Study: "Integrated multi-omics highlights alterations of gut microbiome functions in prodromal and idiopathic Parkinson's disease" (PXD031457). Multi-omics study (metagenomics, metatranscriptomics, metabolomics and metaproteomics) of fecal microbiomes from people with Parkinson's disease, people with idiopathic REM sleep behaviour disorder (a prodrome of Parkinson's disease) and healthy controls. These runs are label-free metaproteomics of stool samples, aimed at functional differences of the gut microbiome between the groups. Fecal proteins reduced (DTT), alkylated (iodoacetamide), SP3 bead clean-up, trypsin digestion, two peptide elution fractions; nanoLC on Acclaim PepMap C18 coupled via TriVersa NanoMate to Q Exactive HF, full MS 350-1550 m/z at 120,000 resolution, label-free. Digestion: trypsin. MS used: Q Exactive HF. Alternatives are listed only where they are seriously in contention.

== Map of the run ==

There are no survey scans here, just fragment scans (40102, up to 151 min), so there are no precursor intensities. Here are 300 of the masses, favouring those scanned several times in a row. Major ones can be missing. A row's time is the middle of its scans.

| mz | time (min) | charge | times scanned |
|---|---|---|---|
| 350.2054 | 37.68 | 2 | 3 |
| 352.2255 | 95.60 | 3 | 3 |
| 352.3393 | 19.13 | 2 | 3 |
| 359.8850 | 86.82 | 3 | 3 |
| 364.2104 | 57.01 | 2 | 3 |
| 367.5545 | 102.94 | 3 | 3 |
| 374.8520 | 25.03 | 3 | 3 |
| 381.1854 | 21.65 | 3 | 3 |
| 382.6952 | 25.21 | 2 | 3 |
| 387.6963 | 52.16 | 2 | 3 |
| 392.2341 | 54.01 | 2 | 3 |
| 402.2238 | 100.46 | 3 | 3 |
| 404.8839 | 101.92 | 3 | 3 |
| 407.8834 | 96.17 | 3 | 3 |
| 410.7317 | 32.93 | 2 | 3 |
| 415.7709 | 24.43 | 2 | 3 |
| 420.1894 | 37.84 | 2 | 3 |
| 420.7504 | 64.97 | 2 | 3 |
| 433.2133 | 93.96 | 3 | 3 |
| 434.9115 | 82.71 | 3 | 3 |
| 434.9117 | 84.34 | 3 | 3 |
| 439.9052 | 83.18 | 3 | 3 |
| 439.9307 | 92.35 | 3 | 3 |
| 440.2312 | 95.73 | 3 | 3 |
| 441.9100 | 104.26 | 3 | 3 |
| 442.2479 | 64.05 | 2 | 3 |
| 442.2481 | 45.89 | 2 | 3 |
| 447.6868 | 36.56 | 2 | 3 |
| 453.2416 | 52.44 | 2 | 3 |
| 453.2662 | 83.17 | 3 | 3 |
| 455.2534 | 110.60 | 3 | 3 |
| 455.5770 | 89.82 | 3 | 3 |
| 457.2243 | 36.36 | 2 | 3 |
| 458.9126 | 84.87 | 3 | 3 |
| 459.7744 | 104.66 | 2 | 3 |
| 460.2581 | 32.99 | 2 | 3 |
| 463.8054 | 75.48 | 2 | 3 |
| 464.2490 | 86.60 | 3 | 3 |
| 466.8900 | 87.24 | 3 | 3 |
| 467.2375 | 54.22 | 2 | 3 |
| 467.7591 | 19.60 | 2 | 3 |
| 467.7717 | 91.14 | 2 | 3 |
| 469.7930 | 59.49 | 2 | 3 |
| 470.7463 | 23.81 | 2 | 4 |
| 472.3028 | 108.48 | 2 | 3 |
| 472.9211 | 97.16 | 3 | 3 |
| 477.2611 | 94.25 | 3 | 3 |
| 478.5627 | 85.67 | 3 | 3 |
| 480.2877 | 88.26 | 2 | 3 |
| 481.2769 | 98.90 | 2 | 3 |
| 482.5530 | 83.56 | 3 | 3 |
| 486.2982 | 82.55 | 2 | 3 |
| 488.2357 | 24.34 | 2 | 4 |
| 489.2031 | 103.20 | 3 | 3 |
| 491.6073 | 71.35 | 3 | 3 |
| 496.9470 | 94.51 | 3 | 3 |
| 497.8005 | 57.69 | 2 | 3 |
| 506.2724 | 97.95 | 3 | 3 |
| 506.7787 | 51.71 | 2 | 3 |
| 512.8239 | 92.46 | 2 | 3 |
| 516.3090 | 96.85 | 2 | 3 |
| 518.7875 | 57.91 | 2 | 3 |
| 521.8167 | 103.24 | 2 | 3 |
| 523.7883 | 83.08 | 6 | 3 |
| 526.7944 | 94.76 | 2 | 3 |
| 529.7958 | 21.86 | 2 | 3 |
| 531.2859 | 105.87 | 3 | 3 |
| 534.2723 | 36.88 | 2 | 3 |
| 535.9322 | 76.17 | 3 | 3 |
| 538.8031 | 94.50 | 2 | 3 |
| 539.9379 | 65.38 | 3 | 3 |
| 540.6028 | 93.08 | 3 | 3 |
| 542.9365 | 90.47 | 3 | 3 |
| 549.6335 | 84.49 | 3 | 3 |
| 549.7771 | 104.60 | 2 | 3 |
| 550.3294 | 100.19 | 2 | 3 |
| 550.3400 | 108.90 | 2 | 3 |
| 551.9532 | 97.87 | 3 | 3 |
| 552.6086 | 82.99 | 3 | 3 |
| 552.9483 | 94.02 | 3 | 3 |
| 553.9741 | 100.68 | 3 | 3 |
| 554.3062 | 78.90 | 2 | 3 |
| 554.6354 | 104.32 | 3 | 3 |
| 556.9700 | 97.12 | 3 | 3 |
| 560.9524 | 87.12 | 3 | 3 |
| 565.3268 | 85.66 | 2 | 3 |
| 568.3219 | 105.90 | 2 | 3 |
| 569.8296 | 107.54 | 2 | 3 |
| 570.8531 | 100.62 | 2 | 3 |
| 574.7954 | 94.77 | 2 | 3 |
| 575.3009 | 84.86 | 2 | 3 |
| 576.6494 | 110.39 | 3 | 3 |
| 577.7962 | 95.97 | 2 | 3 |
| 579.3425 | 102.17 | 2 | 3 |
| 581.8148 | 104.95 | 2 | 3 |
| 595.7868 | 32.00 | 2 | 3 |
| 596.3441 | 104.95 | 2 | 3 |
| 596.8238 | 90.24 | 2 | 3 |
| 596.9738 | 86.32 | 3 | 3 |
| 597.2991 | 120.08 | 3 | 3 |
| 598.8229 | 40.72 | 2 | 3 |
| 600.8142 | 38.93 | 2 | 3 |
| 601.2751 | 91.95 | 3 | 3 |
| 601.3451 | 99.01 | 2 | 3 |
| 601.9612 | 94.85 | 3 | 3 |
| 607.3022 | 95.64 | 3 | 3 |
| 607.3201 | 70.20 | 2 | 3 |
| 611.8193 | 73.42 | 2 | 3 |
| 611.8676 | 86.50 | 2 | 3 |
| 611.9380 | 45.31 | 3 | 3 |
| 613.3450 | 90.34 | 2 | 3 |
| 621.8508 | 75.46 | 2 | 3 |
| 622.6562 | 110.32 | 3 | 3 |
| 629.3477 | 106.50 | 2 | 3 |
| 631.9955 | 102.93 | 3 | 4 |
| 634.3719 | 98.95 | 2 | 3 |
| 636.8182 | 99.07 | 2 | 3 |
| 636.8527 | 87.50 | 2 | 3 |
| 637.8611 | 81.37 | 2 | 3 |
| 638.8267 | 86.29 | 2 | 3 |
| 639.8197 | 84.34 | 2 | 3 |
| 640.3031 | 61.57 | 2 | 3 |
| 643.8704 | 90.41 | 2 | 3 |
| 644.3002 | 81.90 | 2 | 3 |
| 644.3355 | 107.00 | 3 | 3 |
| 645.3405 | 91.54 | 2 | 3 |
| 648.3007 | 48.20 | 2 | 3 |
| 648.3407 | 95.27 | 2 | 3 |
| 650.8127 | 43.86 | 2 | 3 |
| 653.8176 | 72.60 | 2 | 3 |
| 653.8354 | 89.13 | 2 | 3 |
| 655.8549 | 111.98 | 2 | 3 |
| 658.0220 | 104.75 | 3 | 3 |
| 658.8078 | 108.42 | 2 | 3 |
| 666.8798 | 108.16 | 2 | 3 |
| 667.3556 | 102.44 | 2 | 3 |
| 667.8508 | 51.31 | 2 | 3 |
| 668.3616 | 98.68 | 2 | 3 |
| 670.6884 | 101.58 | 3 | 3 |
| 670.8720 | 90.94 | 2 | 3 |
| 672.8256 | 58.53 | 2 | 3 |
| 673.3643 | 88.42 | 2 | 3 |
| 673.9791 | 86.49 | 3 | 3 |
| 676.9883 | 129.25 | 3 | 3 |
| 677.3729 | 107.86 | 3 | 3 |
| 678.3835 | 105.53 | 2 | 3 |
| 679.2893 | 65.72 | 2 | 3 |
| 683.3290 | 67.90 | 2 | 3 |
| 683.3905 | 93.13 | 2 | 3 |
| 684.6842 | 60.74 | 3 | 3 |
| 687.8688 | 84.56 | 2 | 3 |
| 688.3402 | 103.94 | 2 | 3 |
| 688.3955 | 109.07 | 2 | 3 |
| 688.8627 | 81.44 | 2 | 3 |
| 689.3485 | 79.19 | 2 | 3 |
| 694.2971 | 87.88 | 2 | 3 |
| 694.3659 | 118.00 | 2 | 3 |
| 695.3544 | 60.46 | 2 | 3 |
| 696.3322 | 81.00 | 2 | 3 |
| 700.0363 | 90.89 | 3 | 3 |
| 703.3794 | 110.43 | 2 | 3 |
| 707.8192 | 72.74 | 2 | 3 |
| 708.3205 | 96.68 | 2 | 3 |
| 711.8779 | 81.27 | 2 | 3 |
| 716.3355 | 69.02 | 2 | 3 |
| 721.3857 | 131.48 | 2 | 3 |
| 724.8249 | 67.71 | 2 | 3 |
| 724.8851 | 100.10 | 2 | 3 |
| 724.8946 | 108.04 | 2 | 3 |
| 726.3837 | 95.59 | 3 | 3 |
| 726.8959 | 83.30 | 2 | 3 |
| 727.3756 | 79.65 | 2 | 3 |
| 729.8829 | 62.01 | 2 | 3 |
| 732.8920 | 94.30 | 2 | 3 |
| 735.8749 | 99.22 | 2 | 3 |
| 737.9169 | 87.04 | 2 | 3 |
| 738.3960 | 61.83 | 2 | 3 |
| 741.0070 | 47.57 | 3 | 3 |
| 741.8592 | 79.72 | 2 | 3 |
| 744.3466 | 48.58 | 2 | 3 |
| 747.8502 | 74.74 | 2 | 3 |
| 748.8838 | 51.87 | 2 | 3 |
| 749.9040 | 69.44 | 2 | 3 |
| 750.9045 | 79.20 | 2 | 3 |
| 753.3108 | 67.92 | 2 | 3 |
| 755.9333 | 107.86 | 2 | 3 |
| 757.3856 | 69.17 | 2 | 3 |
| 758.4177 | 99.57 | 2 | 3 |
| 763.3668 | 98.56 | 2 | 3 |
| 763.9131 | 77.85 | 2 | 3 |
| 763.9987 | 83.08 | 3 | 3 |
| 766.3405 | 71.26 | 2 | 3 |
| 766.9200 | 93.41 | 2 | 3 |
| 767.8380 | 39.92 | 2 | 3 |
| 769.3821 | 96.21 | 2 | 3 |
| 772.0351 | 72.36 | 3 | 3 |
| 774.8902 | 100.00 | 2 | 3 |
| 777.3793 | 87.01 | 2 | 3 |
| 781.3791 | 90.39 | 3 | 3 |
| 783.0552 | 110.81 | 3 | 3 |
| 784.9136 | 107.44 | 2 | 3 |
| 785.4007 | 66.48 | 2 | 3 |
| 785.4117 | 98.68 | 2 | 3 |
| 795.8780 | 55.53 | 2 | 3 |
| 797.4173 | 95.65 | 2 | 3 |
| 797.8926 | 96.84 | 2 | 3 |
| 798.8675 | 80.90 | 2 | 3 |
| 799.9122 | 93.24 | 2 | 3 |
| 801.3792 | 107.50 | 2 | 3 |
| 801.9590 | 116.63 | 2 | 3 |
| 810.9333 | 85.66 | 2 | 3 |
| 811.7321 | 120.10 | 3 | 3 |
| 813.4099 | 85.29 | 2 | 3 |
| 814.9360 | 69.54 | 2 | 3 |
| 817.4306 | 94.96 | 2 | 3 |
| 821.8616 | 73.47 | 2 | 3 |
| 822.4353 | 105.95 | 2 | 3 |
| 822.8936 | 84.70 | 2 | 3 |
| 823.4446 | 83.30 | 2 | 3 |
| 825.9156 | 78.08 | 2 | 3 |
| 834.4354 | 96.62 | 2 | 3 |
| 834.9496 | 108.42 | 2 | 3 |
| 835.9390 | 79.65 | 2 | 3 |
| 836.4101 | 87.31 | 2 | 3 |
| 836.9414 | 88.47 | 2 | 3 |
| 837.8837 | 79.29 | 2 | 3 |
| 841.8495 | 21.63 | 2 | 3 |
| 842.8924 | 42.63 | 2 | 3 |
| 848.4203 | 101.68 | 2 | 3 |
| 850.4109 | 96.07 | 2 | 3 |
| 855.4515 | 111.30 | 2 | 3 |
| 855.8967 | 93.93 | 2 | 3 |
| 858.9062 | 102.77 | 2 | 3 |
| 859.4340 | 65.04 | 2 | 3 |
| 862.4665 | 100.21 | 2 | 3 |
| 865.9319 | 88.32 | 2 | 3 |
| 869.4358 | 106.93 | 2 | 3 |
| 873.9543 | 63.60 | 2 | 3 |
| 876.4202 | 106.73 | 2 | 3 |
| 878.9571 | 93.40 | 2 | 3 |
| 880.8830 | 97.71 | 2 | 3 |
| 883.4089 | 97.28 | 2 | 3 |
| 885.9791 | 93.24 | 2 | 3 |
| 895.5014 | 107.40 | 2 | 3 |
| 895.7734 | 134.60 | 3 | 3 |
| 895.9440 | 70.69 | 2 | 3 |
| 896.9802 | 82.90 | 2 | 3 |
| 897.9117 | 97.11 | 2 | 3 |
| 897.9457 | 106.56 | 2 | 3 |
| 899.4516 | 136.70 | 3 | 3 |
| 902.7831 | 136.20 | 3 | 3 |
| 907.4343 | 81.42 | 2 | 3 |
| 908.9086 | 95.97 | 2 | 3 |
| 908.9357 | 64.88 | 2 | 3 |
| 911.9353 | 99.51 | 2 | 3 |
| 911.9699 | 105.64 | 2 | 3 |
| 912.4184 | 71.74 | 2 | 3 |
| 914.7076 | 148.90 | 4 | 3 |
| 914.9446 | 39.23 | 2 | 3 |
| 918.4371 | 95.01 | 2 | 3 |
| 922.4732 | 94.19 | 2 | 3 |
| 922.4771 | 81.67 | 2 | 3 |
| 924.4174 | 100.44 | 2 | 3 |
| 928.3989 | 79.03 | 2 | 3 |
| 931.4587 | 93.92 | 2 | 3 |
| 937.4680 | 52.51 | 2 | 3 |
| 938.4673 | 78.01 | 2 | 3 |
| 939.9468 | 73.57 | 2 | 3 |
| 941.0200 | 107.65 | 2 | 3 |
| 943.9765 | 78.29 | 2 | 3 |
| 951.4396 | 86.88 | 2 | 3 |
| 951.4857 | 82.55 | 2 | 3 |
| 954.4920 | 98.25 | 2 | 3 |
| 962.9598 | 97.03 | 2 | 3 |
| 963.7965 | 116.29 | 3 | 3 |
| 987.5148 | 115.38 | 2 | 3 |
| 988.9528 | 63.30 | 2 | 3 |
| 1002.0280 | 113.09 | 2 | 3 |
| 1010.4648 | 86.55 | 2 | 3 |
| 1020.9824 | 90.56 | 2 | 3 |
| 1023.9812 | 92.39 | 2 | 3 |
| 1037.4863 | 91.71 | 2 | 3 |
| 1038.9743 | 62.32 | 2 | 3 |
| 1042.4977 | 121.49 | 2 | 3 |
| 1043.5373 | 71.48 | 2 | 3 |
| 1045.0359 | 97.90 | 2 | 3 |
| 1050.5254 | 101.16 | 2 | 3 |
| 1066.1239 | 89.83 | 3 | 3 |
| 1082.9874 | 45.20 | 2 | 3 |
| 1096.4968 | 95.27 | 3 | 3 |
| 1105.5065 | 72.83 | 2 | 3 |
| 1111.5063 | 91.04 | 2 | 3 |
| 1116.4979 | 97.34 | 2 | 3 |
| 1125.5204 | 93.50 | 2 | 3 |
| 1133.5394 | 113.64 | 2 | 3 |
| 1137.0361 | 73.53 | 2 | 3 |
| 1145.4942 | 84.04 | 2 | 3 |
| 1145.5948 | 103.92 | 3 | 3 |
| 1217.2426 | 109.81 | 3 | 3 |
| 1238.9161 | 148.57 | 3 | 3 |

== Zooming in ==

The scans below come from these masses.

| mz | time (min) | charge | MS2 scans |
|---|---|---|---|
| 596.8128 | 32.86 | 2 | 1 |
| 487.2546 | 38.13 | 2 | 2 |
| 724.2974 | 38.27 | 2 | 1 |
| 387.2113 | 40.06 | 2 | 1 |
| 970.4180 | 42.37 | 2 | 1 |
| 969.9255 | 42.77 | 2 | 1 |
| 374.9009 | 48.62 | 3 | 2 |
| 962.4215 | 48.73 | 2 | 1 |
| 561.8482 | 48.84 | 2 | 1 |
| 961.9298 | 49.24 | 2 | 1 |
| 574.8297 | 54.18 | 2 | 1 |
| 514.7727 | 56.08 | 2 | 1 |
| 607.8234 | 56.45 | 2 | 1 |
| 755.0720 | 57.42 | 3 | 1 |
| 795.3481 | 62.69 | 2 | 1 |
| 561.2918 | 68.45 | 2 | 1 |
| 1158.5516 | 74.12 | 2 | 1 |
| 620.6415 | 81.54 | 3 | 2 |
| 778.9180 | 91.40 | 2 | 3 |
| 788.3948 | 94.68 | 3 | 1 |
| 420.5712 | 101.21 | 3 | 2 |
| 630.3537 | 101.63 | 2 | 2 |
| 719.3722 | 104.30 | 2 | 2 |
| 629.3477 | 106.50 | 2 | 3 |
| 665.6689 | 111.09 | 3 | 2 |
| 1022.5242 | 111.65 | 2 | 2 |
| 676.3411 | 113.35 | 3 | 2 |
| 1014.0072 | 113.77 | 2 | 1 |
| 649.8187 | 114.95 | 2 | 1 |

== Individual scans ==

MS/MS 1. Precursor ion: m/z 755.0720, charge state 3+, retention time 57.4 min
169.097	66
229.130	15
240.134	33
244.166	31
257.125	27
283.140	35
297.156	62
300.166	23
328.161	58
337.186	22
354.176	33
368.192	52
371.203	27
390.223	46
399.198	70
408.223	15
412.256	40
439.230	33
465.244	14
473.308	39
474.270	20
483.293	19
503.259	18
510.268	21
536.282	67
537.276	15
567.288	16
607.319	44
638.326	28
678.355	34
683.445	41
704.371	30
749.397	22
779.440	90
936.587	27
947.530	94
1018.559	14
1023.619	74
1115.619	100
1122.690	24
Assignments: none
Ranked matches: no confident match

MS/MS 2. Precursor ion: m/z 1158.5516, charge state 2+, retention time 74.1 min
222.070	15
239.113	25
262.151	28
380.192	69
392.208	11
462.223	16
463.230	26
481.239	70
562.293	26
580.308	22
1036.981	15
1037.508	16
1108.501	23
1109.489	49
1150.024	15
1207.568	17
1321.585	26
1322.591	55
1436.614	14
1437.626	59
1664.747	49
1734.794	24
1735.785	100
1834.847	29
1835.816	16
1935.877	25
Assignments:
  262.151 y2
  380.192 b3
  481.239 b4
  463.230 b4-H2O
Ranked matches:
- LEHTISNVDN(deam)VVENTTSAESR (outside chance)
- LEHTISN(deam)VDNVVENTTSAESR (outside chance)
- LEHTISNVDNVVEN(deam)TTSAESR (outside chance)

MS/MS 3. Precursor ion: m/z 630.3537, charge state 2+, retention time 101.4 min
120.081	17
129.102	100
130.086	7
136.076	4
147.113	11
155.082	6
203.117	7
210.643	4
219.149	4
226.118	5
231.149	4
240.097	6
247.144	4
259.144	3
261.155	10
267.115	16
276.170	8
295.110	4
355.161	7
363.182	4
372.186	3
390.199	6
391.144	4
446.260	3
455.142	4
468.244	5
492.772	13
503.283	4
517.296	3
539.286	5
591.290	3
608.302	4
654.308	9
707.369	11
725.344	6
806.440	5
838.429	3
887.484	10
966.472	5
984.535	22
Assignments:
  147.113 y1
  446.260 y4
  517.296 y5
  887.484 y9
  984.535 y10
  492.772 y10²⁺
  276.170 b2
  129.102 y1-H2O
  130.086 y1-NH3
  259.144 b2-NH3
  226.118 internal-PGA
  355.161 internal-PGAE
  468.244 internal-PGAEL
  539.286 internal-PGAELA
  120.081 imm F
Ranked matches:
- FKPGAELADAIK (probable)

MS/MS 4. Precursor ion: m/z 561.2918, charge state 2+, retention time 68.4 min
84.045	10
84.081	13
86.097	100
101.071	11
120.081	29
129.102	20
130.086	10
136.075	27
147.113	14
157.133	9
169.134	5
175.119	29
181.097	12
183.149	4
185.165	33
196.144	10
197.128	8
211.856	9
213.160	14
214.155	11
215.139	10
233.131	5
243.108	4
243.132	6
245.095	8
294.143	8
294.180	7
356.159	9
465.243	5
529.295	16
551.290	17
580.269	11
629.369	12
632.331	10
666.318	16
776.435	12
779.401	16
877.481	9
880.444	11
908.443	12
Assignments:
  175.119 y1
  629.369 y5
  776.435 y6
  877.481 y7
  245.095 b2
  181.097 b2-CH4SO
  84.045 imm Q-NH3
  86.097 imm L/I
  101.071 imm Q
  120.081 imm F
Ranked matches:
- M(ox)PTFNQLVR (secure)

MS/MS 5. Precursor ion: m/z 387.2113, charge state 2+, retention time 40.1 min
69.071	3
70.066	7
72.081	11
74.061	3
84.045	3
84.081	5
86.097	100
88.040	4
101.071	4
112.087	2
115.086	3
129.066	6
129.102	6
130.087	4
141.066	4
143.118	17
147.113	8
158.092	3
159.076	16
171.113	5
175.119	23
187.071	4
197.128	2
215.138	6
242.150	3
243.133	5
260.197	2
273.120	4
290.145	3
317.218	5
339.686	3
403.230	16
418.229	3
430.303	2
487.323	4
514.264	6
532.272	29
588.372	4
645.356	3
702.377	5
Assignments:
  175.119 y1
  290.145 y2
  403.230 y3
  532.272 y4
  645.356 y5
  702.377 y6
  129.066 b2
  242.150 b3
  158.092 y1-NH3
  273.120 y2-NH3
  514.264 y4-H2O
  101.071 a2
  143.118 internal-GI-CO
  171.113 internal-GI
  215.138 internal-IE-CO
  243.133 internal-IE
  84.045 imm E-H2O
  86.097 imm L/I
  112.087 imm R-NH3
Ranked matches:
- AGIEIN(deam)R (secure)

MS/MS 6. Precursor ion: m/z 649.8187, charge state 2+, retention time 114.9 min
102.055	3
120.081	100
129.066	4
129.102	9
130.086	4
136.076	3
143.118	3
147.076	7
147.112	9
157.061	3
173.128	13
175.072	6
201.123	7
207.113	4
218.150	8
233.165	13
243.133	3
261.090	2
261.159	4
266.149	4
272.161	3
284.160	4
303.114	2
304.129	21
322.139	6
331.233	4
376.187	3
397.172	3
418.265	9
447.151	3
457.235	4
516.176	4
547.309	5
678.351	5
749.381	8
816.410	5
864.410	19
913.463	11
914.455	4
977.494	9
Assignments:
  147.112 y1
  218.150 y2
  331.233 y3
  418.265 y4
  547.309 y5
  678.351 y6
  749.381 y7
  864.410 y8
  977.494 y9
  175.072 b2
  322.139 b3
  129.102 y1-H2O
  130.086 y1-NH3
  201.123 y2-NH3
  157.061 b2-H2O
  304.129 b3-H2O
  147.076 a2
  233.165 internal-FL-CO
  261.090 internal-ME
  261.159 internal-FL
  272.161 internal-SIA
  376.187 internal-FLD
  447.151 internal-DAME
  102.055 imm E
  120.081 imm F
Ranked matches:
- SSFLDAMESIAK (secure)

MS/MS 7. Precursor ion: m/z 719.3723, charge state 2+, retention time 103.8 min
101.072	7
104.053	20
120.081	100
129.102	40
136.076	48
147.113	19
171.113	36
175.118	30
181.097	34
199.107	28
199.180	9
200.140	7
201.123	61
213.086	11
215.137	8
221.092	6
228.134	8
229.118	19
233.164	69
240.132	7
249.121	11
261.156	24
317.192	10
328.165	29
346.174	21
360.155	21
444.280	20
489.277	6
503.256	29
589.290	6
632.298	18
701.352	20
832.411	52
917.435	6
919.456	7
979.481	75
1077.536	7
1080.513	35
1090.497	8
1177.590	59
Assignments:
  175.118 y1
  317.192 y3
  503.256 y5
  632.298 y6
  832.411 y8
  979.481 y9
  1177.590 y11
  589.290 y11²⁺
  261.156 b2
  233.164 a2
  171.113 internal-PT-CO
  181.097 internal-PT-H2O
  199.107 internal-PT
  201.123 internal-LS
  249.121 internal-TF
  328.165 internal-PTF-H2O
  346.174 internal-PTF
  120.081 imm F
Ranked matches:
- FIPTFLSEGEAAR (secure)

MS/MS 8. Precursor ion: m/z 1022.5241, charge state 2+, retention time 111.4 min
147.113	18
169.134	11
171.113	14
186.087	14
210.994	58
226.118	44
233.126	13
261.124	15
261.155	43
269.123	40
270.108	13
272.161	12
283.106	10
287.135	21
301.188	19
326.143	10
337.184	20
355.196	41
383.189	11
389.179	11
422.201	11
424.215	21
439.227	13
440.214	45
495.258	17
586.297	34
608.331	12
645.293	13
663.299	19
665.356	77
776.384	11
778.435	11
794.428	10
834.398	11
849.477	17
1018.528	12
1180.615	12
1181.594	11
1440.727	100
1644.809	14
Assignments:
  147.113 y1
  261.155 y2
  424.215 y3
  495.258 y4
  608.331 y5
  665.356 y6
  778.435 y7
  849.477 y8
  1180.615 y11
  1440.727 y13
  1644.809 y15
  186.087 b2
  287.135 b3
  269.123 b3-H2O
  270.108 b3-NH3
  383.189 b4-NH3
  439.227 b5-H2O
  440.214 b5-NH3
  586.297 b6-H2O
  171.113 internal-IG
  233.126 internal-PY-CO
  261.124 internal-PY
  272.161 internal-GTI
Ranked matches:
- QGTIGFPYTTEAIGLAYNK (secure)

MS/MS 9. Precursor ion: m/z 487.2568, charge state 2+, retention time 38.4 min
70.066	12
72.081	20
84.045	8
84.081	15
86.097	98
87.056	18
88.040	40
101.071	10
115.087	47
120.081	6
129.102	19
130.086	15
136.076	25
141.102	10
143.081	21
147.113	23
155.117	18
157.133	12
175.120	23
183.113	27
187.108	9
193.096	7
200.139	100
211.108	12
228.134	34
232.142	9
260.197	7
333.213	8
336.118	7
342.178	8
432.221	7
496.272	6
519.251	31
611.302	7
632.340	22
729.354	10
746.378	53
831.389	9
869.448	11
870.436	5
Assignments:
  175.120 y1
  432.221 y3
  519.251 y4
  632.340 y5
  746.378 y6
  228.134 b2
  342.178 b3
  729.354 y6-NH3
  211.108 b2-NH3
  87.056 a1
  200.139 a2
  84.045 imm E-H2O
  86.097 imm L/I
  101.071 imm Q
Ranked matches:
- NLNLSQER (secure)

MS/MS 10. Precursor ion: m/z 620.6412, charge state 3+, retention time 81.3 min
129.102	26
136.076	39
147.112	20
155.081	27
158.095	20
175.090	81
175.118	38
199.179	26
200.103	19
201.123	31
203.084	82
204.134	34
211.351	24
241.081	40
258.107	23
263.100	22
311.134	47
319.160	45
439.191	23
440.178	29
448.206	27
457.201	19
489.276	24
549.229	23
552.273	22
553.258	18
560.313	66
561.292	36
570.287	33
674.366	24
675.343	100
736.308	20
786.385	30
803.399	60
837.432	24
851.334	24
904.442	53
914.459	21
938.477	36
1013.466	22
Assignments:
  175.118 y1
  489.276 y4
  560.313 y5
  675.343 y6
  803.399 y7
  904.442 y8
  200.103 b2
  457.201 b4
  570.287 b5
  311.134 b3-NH3
  439.191 b4-H2O
  440.178 b4-NH3
  552.273 b5-H2O
  553.258 b5-NH3
  201.123 internal-SI
  258.107 internal-QE
Ranked matches:
- QAQEILDSATQDANSIR (secure)

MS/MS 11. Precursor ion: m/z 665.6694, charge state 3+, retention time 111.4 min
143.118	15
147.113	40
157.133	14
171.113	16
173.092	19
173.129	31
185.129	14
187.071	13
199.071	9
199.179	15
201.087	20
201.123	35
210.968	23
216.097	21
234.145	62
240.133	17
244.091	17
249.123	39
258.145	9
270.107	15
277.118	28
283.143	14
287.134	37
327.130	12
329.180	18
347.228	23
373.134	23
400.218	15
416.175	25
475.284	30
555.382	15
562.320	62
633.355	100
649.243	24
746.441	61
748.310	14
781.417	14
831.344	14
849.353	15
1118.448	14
Assignments:
  147.113 y1
  234.145 y2
  347.228 y3
  475.284 y5
  562.320 y6
  633.355 y7
  746.441 y8
  277.118 b2
  649.243 b6
  748.310 b7
  849.353 b8
  201.123 y4-NH3²⁺
  831.344 b8-H2O
  1118.448 b11-H2O
  249.123 a2
  157.133 internal-LA-CO
  173.092 internal-TA
  185.129 internal-LA
  201.087 internal-AE
  216.097 internal-ASG
  244.091 internal-DGA
  287.134 internal-ASGA
  329.180 internal-LASG
  373.134 internal-EDGA
Ranked matches:
- FEDGAEVTAESLLASGAISK (secure)

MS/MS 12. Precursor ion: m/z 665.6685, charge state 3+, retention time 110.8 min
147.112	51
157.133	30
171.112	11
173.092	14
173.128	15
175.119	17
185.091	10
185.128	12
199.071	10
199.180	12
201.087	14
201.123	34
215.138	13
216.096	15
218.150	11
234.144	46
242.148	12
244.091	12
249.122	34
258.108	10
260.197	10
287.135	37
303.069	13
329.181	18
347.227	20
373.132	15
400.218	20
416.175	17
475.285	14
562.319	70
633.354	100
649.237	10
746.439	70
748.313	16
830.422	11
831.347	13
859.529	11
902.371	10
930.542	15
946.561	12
The same precursor as scan 11. Shared peaks include that scan's b7, y1, y2, y3, y5, y6, y7 and y8.
Assignments:
  147.112 y1
  234.144 y2
  347.227 y3
  475.285 y5
  562.319 y6
  633.354 y7
  746.439 y8
  859.529 y9
  946.561 y10
  649.237 b6
  748.313 b7
  201.123 y4-NH3²⁺
  831.347 b8-H2O
  249.122 a2
  157.133 internal-LA-CO
  173.092 internal-TA
  185.128 internal-LA
  201.087 internal-AE
  216.096 internal-ASG
  242.148 internal-GAI
  244.091 internal-DGA
  258.108 internal-GAE
  287.135 internal-ASGA
  329.181 internal-LASG
  373.132 internal-EDGA
Ranked matches:
- FEDGAEVTAESLLASGAISK (secure)

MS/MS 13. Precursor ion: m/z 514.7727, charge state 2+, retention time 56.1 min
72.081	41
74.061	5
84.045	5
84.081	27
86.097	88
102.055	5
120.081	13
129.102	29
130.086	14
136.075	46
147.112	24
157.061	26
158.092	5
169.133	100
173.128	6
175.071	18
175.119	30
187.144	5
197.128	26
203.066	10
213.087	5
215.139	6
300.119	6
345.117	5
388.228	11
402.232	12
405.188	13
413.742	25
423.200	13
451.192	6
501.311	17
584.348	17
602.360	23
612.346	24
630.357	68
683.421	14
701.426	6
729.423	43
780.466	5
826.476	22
Assignments:
  175.119 y1
  388.228 y3
  501.311 y4
  630.357 y5
  729.423 y6
  826.476 y7
  413.742 y7²⁺
  203.066 b2
  300.119 b3
  158.092 y1-NH3
  612.346 y5-H2O
  175.071 a2
  169.133 internal-PV-CO
  197.128 internal-PV
  213.087 internal-DP
  72.081 imm V
  86.097 imm L/I
Ranked matches:
- SDPVT(fo)LNVR (probable)

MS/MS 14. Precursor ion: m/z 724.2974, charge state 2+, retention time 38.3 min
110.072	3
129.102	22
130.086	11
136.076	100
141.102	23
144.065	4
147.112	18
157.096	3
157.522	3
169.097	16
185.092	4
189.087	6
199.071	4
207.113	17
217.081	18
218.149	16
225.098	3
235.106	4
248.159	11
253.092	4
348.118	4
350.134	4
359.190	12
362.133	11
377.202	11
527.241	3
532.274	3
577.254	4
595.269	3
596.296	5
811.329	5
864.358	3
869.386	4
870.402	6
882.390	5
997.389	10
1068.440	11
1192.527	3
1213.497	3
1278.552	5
Assignments: none
Ranked matches: not identified

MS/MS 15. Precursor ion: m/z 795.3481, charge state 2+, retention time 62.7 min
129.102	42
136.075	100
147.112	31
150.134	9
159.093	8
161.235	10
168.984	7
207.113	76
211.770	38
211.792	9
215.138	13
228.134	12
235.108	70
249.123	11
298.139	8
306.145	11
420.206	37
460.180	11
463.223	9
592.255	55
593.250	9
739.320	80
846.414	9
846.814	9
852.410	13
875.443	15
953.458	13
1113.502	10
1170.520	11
Assignments:
  147.112 y1
  420.206 y4
  592.255 y6
  739.320 y7
  852.410 y8
  953.458 y9
  1113.502 y10
  1170.520 y11
  235.108 b2
  306.145 b3
  129.102 y1-H2O
  460.180 b5-NH3
  207.113 a2
  215.138 internal-TI
  136.075 imm Y
Ranked matches:
- YAANGC(cam)TIFGDGTDK (secure)

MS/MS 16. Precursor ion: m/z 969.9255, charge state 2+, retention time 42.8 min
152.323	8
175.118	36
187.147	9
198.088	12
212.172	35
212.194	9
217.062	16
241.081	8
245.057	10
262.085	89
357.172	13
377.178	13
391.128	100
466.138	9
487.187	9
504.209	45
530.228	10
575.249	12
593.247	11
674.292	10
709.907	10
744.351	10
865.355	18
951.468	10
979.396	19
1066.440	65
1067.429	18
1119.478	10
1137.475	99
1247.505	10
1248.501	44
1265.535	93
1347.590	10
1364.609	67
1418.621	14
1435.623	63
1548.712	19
Assignments:
  175.118 y1
  593.247 y5
  865.355 y8
  979.396 y9
  1066.440 y10
  1137.475 y11
  1265.535 y12
  1364.609 y13
  1435.623 y14
  1548.712 y15
  262.085 b2
  391.128 b3
  504.209 b4
  575.249 b5
  1119.478 y11-H2O
  1247.505 y12-H2O
  1248.501 y12-NH3
  1347.590 y13-NH3
  674.292 y13-NH3²⁺
  1418.621 y14-NH3
  198.088 b2-CH4SO
  245.057 b2-NH3
  487.187 b4-NH3
Ranked matches:
- M(ox)NELAVQASNGTNSDTDR (secure)

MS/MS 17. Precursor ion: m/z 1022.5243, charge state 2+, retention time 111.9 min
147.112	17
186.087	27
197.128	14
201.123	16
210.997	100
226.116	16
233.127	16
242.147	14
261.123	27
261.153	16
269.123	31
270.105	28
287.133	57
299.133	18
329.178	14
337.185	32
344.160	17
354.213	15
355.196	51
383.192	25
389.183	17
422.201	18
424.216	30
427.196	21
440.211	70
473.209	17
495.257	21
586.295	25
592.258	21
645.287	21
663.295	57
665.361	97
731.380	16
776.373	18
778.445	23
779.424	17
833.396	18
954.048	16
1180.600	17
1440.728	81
The same precursor as scan 8. The peaks in common include scan 8's y1, y2, y3, y4, y6, y7, y11 and y13.
Assignments:
  147.112 y1
  261.153 y2
  424.216 y3
  495.257 y4
  665.361 y6
  778.445 y7
  1180.600 y11
  1440.728 y13
  186.087 b2
  287.133 b3
  269.123 b3-H2O
  270.105 b3-NH3
  383.192 b4-NH3
  440.211 b5-NH3
  586.295 b6-H2O
  233.127 internal-PY-CO
  242.147 internal-AIG
  261.123 internal-PY
  329.178 internal-GTIG
  592.258 internal-PYTTE
  663.295 internal-PYTTEA
Ranked matches:
- QGTIGFPYTTEAIGLAYNK (secure)

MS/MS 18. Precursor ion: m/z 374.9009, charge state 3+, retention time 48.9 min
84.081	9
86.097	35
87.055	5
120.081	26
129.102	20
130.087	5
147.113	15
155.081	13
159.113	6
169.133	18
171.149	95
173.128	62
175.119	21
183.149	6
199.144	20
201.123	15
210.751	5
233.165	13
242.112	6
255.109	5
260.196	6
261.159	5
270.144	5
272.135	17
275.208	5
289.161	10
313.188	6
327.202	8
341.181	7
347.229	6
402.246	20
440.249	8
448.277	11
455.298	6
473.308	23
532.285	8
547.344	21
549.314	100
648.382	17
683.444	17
Assignments:
  147.113 y1
  275.208 y2
  473.308 y4
  683.444 y6
  341.181 b4
  440.249 b5
  129.102 y1-H2O
  130.087 y1-NH3
  455.298 y4-H2O
  159.113 a2
  313.188 a4
  84.081 imm K-NH3
  86.097 imm L/I
Ranked matches:
- VSGPVPLPTKK (secure)

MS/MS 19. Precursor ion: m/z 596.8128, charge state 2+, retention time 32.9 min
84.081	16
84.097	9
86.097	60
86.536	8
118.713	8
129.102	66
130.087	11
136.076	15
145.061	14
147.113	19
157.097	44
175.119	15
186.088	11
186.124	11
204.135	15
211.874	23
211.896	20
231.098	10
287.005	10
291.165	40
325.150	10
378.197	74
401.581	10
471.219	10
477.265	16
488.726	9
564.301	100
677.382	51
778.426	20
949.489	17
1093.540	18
Assignments:
  147.113 y1
  204.135 y2
  291.165 y3
  378.197 y4
  477.265 y5
  564.301 y6
  677.382 y7
  778.426 y8
  949.489 y10
  1093.540 y12
  157.097 b2
  130.087 y1-NH3
  186.124 y2-H2O
  129.102 a2
  145.061 internal-GS
  84.081 imm K-NH3
  86.097 imm L/I
Ranked matches:
- VGSGNTISVSSGK (secure)

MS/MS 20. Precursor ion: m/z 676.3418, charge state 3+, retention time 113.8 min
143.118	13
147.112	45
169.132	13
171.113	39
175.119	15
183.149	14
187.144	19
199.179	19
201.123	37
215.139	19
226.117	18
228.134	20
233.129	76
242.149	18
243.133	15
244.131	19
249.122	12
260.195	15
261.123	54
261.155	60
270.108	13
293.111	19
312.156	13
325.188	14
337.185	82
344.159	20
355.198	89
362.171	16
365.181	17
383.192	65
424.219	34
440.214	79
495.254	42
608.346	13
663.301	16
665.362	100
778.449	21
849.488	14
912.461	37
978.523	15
Relative to scan 8, the neutral mass is about 17.03 Da lighter. The peaks in common include scan 8's y1, y2, y3, y4, y5, y6, y7 and y8. Shifted by that mass: scan 8's b3 to 270.108.
Assignments:
  147.112 y1
  261.155 y2
  424.219 y3
  495.254 y4
  608.346 y5
  665.362 y6
  778.449 y7
  849.488 y8
  978.523 y9
  270.108 b3
  383.192 b4
  440.214 b5
  244.131 y2-NH3
  365.181 b4-H2O
  355.198 a4
  143.118 internal-IG-CO
  171.113 internal-IG
  187.144 internal-TI-CO
  215.139 internal-TI
  233.129 internal-PY-CO
  242.149 internal-AIG
  261.123 internal-PY
  344.159 internal-PYT-H2O
  362.171 internal-PYT
  663.301 internal-PYTTEA
Ranked matches:
- (pyro)-QGTIGFPYTTEAIGLAYNK (secure)

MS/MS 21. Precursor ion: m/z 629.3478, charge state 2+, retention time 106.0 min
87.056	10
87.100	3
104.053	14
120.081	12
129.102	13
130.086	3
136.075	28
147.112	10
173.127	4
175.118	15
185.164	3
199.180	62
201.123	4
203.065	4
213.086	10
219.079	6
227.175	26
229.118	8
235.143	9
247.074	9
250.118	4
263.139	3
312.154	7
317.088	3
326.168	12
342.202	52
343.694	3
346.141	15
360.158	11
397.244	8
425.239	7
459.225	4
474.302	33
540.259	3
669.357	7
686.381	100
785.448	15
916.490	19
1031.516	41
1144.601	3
Assignments:
  175.118 y1
  474.302 y4
  686.381 y6
  343.694 y6²⁺
  785.448 y7
  916.490 y8
  1031.516 y9
  1144.601 y10
  227.175 b2
  342.202 b3
  669.357 b6
  199.180 a2
  201.123 internal-LD-CO
  213.086 internal-PD
  219.079 internal-DM-CO
  229.118 internal-LD
  247.074 internal-DM
  312.154 internal-VPD
  326.168 internal-PDI
  346.141 internal-DMV
  360.158 internal-LDM
  425.239 internal-VPDI
  459.225 internal-LDMV
  104.053 imm M
Ranked matches:
- ILDMVPDIVSR (secure)

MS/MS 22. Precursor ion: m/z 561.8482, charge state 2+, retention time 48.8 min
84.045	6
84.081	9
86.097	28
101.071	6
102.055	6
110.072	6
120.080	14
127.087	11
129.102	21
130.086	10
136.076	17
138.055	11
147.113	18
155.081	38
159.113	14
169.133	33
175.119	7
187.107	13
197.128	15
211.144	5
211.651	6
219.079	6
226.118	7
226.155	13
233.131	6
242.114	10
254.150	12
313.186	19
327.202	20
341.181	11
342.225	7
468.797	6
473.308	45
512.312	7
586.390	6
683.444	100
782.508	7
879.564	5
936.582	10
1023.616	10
Same neutral mass as scan 18, at another charge and at about the same time. Recurring here: that scan's b4, y1, y4 and y6.
Assignments:
  147.113 y1
  473.308 y4
  586.390 y5
  683.444 y6
  342.225 y6²⁺
  782.508 y7
  879.564 y8
  936.582 y9
  468.797 y9²⁺
  1023.616 y10
  512.312 y10²⁺
  187.107 b2
  341.181 b4
  129.102 y1-H2O
  130.086 y1-NH3
  226.118 b3-H2O
  159.113 a2
  313.186 a4
  127.087 internal-GP-CO
  155.081 internal-GP
  169.133 internal-PV-CO
  197.128 internal-PV
  211.144 internal-PL
  242.114 internal-SGP
  254.150 internal-GPV
  327.202 internal-PTK
  84.081 imm K-NH3
  86.097 imm L/I
Ranked matches:
- VSGPVPLPTKK (secure)

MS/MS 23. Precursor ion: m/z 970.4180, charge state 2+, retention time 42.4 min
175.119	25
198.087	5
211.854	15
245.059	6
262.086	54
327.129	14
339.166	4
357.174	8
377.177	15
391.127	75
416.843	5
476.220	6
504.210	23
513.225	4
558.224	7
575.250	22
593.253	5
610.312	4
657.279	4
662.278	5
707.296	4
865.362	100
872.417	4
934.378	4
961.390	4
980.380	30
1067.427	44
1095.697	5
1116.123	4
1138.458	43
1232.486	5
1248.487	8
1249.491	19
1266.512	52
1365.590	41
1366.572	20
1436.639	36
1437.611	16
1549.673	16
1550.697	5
Against scan 16, the neutral mass is about 0.98 Da heavier. The peaks in common include that scan's b2, b3, b4, b5, y1, y5 and y8. Moved by the same mass: that scan's y9 to 980.380, y10 to 1067.427, y11 to 1138.458, y12 to 1266.512, y13 to 1365.590.
Assignments:
  175.119 y1
  593.253 y5
  707.296 y6
  865.362 y8
  980.380 y9
  1067.427 y10
  1138.458 y11
  1266.512 y12
  1365.590 y13
  1436.639 y14
  262.086 b2
  391.127 b3
  504.210 b4
  575.250 b5
  1248.487 y12-H2O
  1249.491 y12-NH3
  198.087 b2-CH4SO
  245.059 b2-NH3
  327.129 b3-CH4SO
  558.224 b5-NH3
  657.279 b6-NH3
  476.220 a4
  339.166 internal-NEL-H2O
  357.174 internal-NEL
Ranked matches:
- M(ox)NELAVQASN(deam)GTNSDTDR (secure)

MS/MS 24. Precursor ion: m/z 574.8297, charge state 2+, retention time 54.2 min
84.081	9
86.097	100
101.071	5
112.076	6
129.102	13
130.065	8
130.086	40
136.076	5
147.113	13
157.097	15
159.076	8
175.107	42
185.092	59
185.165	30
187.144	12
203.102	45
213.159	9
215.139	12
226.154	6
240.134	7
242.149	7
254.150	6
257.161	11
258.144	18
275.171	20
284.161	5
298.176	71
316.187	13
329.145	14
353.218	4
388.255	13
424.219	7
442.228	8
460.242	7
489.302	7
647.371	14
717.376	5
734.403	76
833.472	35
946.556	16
Assignments:
  147.113 y1
  275.171 y2
  388.255 y3
  489.302 y4
  647.371 y6
  734.403 y7
  833.472 y8
  946.556 y9
  203.102 b2
  316.187 b3
  129.102 y1-H2O
  130.086 y1-NH3
  257.161 y2-H2O
  258.144 y2-NH3
  717.376 y7-NH3
  185.092 b2-H2O
  298.176 b3-H2O
  175.107 a2
  159.076 internal-SA
  185.165 internal-LV-CO
  187.144 internal-TL-CO
  213.159 internal-LV
  215.139 internal-TL
  242.149 internal-LQ
  84.081 imm K-NH3
  86.097 imm L/I
  101.071 imm Q
Ranked matches:
- TTLVSASTLQK (secure)

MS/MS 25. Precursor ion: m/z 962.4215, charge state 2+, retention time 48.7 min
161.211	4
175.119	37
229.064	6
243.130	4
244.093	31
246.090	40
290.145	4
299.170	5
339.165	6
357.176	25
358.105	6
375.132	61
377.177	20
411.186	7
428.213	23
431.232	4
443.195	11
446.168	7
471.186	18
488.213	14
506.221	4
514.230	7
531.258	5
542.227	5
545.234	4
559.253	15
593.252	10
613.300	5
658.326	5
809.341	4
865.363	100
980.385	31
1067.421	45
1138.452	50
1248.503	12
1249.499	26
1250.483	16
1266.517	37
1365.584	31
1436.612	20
Relative to scan 23, this peptide measures about 15.99 Da lighter. Recurring here: that scan's y5, y8, y9, y10, y11, y12, y13 and y14. Shifted by that mass: that scan's b2 to 246.090, b3 to 375.132, b4 to 488.213, b5 to 559.253.
Assignments:
  175.119 y1
  290.145 y2
  506.221 y4
  593.252 y5
  865.363 y8
  980.385 y9
  1067.421 y10
  1138.452 y11
  1266.517 y12
  1365.584 y13
  1436.612 y14
  246.090 b2
  375.132 b3
  488.213 b4
  559.253 b5
  658.326 b6
  1248.503 y12-H2O
  1249.499 y12-NH3
  229.064 b2-NH3
  358.105 b3-NH3
  471.186 b4-NH3
  542.227 b5-NH3
  531.258 a5
  244.093 internal-NE
  299.170 internal-AVQ
  339.165 internal-NEL-H2O
  357.176 internal-NEL
  428.213 internal-NELA
Ranked matches:
- MNELAVQASN(deam)GTNSDTDR (secure)

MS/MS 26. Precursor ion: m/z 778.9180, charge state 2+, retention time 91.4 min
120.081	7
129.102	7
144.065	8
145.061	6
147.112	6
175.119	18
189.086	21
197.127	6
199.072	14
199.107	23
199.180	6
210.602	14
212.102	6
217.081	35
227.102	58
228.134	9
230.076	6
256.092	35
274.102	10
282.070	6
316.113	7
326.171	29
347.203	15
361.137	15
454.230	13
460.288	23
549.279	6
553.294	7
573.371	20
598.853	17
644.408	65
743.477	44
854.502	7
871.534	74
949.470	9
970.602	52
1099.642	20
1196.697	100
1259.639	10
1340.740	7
Assignments:
  175.119 y1
  347.203 y3
  460.288 y4
  573.371 y5
  644.408 y6
  743.477 y7
  871.534 y8
  970.602 y9
  1099.642 y10
  1196.697 y11
  598.853 y11²⁺
  1340.740 y13
  217.081 b2
  274.102 b3
  361.137 b4
  854.502 y8-NH3
  199.072 b2-H2O
  256.092 b3-H2O
  189.086 a2
  145.061 internal-GS
  199.107 internal-PE-CO
  227.102 internal-PE
  228.134 internal-VQ
  326.171 internal-PEV
  454.230 internal-PEVQ
  553.294 internal-PEVQV
Ranked matches:
- DTGSPEVQVAILTAR (secure)

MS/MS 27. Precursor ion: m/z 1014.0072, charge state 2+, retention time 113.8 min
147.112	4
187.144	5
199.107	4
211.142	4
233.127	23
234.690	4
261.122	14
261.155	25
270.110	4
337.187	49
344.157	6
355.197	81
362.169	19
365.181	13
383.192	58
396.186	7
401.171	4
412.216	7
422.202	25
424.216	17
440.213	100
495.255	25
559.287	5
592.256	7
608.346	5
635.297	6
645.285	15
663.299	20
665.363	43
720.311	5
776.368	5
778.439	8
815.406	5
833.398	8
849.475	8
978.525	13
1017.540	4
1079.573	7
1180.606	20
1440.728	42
Same neutral mass as scan 20, at another charge and at about the same time. Recurring here: that scan's y2, y3, y4, y5, y6, y7, y8 and y9.
Assignments:
  147.112 y1
  261.155 y2
  424.216 y3
  495.255 y4
  608.346 y5
  665.363 y6
  778.439 y7
  849.475 y8
  978.525 y9
  1079.573 y10
  1180.606 y11
  1440.728 y13
  270.110 b3
  383.192 b4
  440.213 b5
  365.181 b4-H2O
  422.202 b5-H2O
  355.197 a4
  412.216 a5
  233.127 internal-PY-CO
  261.122 internal-PY
  344.157 internal-PYT-H2O
  362.169 internal-PYT
  592.256 internal-PYTTE
  663.299 internal-PYTTEA
Ranked matches:
- (pyro)-QGTIGFPYTTEAIGLAYNK (secure)

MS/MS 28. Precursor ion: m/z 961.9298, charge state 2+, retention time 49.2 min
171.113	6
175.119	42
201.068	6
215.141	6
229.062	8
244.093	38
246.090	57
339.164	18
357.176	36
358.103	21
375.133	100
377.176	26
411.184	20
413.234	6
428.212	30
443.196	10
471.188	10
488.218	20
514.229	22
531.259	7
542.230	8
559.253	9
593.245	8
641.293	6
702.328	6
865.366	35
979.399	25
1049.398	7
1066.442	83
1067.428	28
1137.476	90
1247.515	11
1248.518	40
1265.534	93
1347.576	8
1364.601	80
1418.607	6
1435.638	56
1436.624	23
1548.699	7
Against scan 25, the neutral mass is about 0.98 Da lighter. The peaks in common include that scan's b2, b3, b4, b5, y1 and y8. Shifted by that mass: that scan's y9 to 979.399, y10 to 1066.442, y11 to 1137.476, y12 to 1265.534, y13 to 1364.601.
Assignments:
  175.119 y1
  865.366 y8
  979.399 y9
  1066.442 y10
  1137.476 y11
  1265.534 y12
  1364.601 y13
  1435.638 y14
  246.090 b2
  375.133 b3
  488.218 b4
  559.253 b5
  1247.515 y12-H2O
  1248.518 y12-NH3
  1347.576 y13-NH3
  1418.607 y14-NH3
  229.062 b2-NH3
  358.103 b3-NH3
  471.188 b4-NH3
  542.230 b5-NH3
  641.293 b6-NH3
  531.259 a5
  171.113 internal-AV
  244.093 internal-NE
  339.164 internal-NEL-H2O
  357.176 internal-NEL
  428.212 internal-NELA
Ranked matches:
- MNELAVQASNGTNSDTDR (secure)

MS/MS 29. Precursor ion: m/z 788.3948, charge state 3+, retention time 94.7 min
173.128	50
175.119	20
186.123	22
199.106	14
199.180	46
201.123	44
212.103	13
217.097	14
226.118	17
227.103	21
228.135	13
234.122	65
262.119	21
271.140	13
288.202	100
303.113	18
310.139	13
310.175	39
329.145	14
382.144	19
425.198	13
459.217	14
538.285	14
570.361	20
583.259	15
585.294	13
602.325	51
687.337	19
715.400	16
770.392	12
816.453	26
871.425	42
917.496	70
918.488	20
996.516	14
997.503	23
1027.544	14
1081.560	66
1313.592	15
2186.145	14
Assignments:
  175.119 y1
  288.202 y2
  602.325 y5
  715.400 y6
  816.453 y7
  917.496 y8
  201.123 b2
  585.294 y5-NH3
  1027.544 y9-H2O
  173.128 a2
  329.145 internal-AEQ
Ranked matches:
- TVAEQVQ(deam)APETYQTTIQADLR (uncertain)
- TVAEQ(deam)VQAPETYQTTIQADLR (outside chance)

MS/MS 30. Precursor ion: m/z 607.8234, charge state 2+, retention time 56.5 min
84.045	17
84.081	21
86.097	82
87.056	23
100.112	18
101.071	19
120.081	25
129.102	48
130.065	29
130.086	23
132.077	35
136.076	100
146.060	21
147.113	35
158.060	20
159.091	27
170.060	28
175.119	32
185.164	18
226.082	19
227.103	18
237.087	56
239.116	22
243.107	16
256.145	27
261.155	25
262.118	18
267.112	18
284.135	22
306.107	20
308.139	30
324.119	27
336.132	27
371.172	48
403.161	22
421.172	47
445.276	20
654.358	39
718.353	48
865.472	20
Assignments:
  147.113 y1
  261.155 y2
  445.276 y4
  243.107 b2
  129.102 y1-H2O
  130.086 y1-NH3
  226.082 b2-NH3
  87.056 a1
  84.045 imm E-H2O
  84.081 imm K-NH3
  86.097 imm L/I
  101.071 imm Q
Ranked matches:
- NQGEELVALNK (probable)

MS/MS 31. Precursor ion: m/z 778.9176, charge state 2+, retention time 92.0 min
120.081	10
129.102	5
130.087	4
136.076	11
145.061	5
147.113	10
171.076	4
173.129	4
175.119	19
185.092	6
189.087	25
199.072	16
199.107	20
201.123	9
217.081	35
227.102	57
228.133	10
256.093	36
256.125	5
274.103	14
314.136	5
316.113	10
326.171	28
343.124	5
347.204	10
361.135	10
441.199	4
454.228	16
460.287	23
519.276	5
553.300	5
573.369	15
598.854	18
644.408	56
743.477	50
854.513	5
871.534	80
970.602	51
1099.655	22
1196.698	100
The same precursor as scan 26. Shared peaks include scan 26's y5, y6, y7, y8, y9, y10, y11 and y11²⁺.
Assignments:
  175.119 y1
  347.204 y3
  460.287 y4
  573.369 y5
  644.408 y6
  743.477 y7
  871.534 y8
  970.602 y9
  1099.655 y10
  1196.698 y11
  598.854 y11²⁺
  217.081 b2
  274.103 b3
  361.135 b4
  854.513 y8-NH3
  199.072 b2-H2O
  256.093 b3-H2O
  343.124 b4-H2O
  189.087 a2
  145.061 internal-GS
  185.092 internal-SP
  199.107 internal-PE-CO
  227.102 internal-PE
  228.133 internal-VQ
  314.136 internal-SPE
  326.171 internal-PEV
  454.228 internal-PEVQ
  553.300 internal-PEVQV
Ranked matches:
- DTGSPEVQVAILTAR (secure)

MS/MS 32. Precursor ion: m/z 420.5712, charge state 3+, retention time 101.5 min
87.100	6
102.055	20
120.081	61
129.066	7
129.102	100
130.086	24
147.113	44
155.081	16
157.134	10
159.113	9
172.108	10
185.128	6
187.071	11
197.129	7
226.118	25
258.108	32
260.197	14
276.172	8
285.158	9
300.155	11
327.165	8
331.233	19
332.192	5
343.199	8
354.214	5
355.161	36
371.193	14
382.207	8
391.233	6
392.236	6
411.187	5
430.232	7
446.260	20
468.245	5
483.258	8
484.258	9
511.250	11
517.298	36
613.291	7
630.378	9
Same neutral mass as scan 3, at another charge and at about the same time. The peaks in common include that scan's b2, y1, y4 and y5.
Assignments:
  147.113 y1
  260.197 y2
  331.233 y3
  446.260 y4
  517.298 y5
  630.378 y6
  276.172 b2
  129.102 y1-H2O
  130.086 y1-NH3
  484.258 b5-NH3
  226.118 internal-PGA
  258.108 internal-GAE
  300.155 internal-LAD
  354.214 internal-KPGA
  355.161 internal-PGAE
  371.193 internal-GAEL
  468.245 internal-PGAEL
  102.055 imm E
  120.081 imm F
Ranked matches:
- FKPGAELADAIK (secure)

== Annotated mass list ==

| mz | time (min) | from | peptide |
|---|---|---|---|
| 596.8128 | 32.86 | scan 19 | VGSGNTISVSSGK |
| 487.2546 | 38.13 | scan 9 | NLNLSQER |
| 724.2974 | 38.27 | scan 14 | no label |
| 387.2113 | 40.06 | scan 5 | AGIEIN(deam)R |
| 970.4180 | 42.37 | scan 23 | M(ox)NELAVQASN(deam)GTNSDTDR |
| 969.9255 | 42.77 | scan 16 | M(ox)NELAVQASNGTNSDTDR |
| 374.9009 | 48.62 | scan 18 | VSGPVPLPTKK |
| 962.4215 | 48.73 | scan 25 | MNELAVQASN(deam)GTNSDTDR |
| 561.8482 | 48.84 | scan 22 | VSGPVPLPTKK |
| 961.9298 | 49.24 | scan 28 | MNELAVQASNGTNSDTDR |
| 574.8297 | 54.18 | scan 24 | TTLVSASTLQK |
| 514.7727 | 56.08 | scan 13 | SDPVT(fo)LNVR |
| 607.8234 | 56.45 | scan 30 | NQGEELVALNK |
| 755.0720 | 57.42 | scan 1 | no label |
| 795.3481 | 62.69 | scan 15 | YAANGC(cam)TIFGDGTDK |
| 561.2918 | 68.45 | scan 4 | M(ox)PTFNQLVR |
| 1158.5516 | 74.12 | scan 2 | LEHTISNVDN(deam)VVENTTSAESR (only a guess) |
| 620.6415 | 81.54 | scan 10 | QAQEILDSATQDANSIR |
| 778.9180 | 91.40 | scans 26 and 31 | DTGSPEVQVAILTAR |
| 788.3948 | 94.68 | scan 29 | TVAEQVQ(deam)APETYQTTIQADLR (uncertain) |
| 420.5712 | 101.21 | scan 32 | FKPGAELADAIK |
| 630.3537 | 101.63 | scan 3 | FKPGAELADAIK |
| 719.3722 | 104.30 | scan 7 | FIPTFLSEGEAAR |
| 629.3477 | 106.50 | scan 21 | ILDMVPDIVSR |
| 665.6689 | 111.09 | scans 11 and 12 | FEDGAEVTAESLLASGAISK |
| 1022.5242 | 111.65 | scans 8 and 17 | QGTIGFPYTTEAIGLAYNK |
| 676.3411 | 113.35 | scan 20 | (pyro)-QGTIGFPYTTEAIGLAYNK |
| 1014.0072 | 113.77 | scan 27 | (pyro)-QGTIGFPYTTEAIGLAYNK |
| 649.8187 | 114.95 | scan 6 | SSFLDAMESIAK |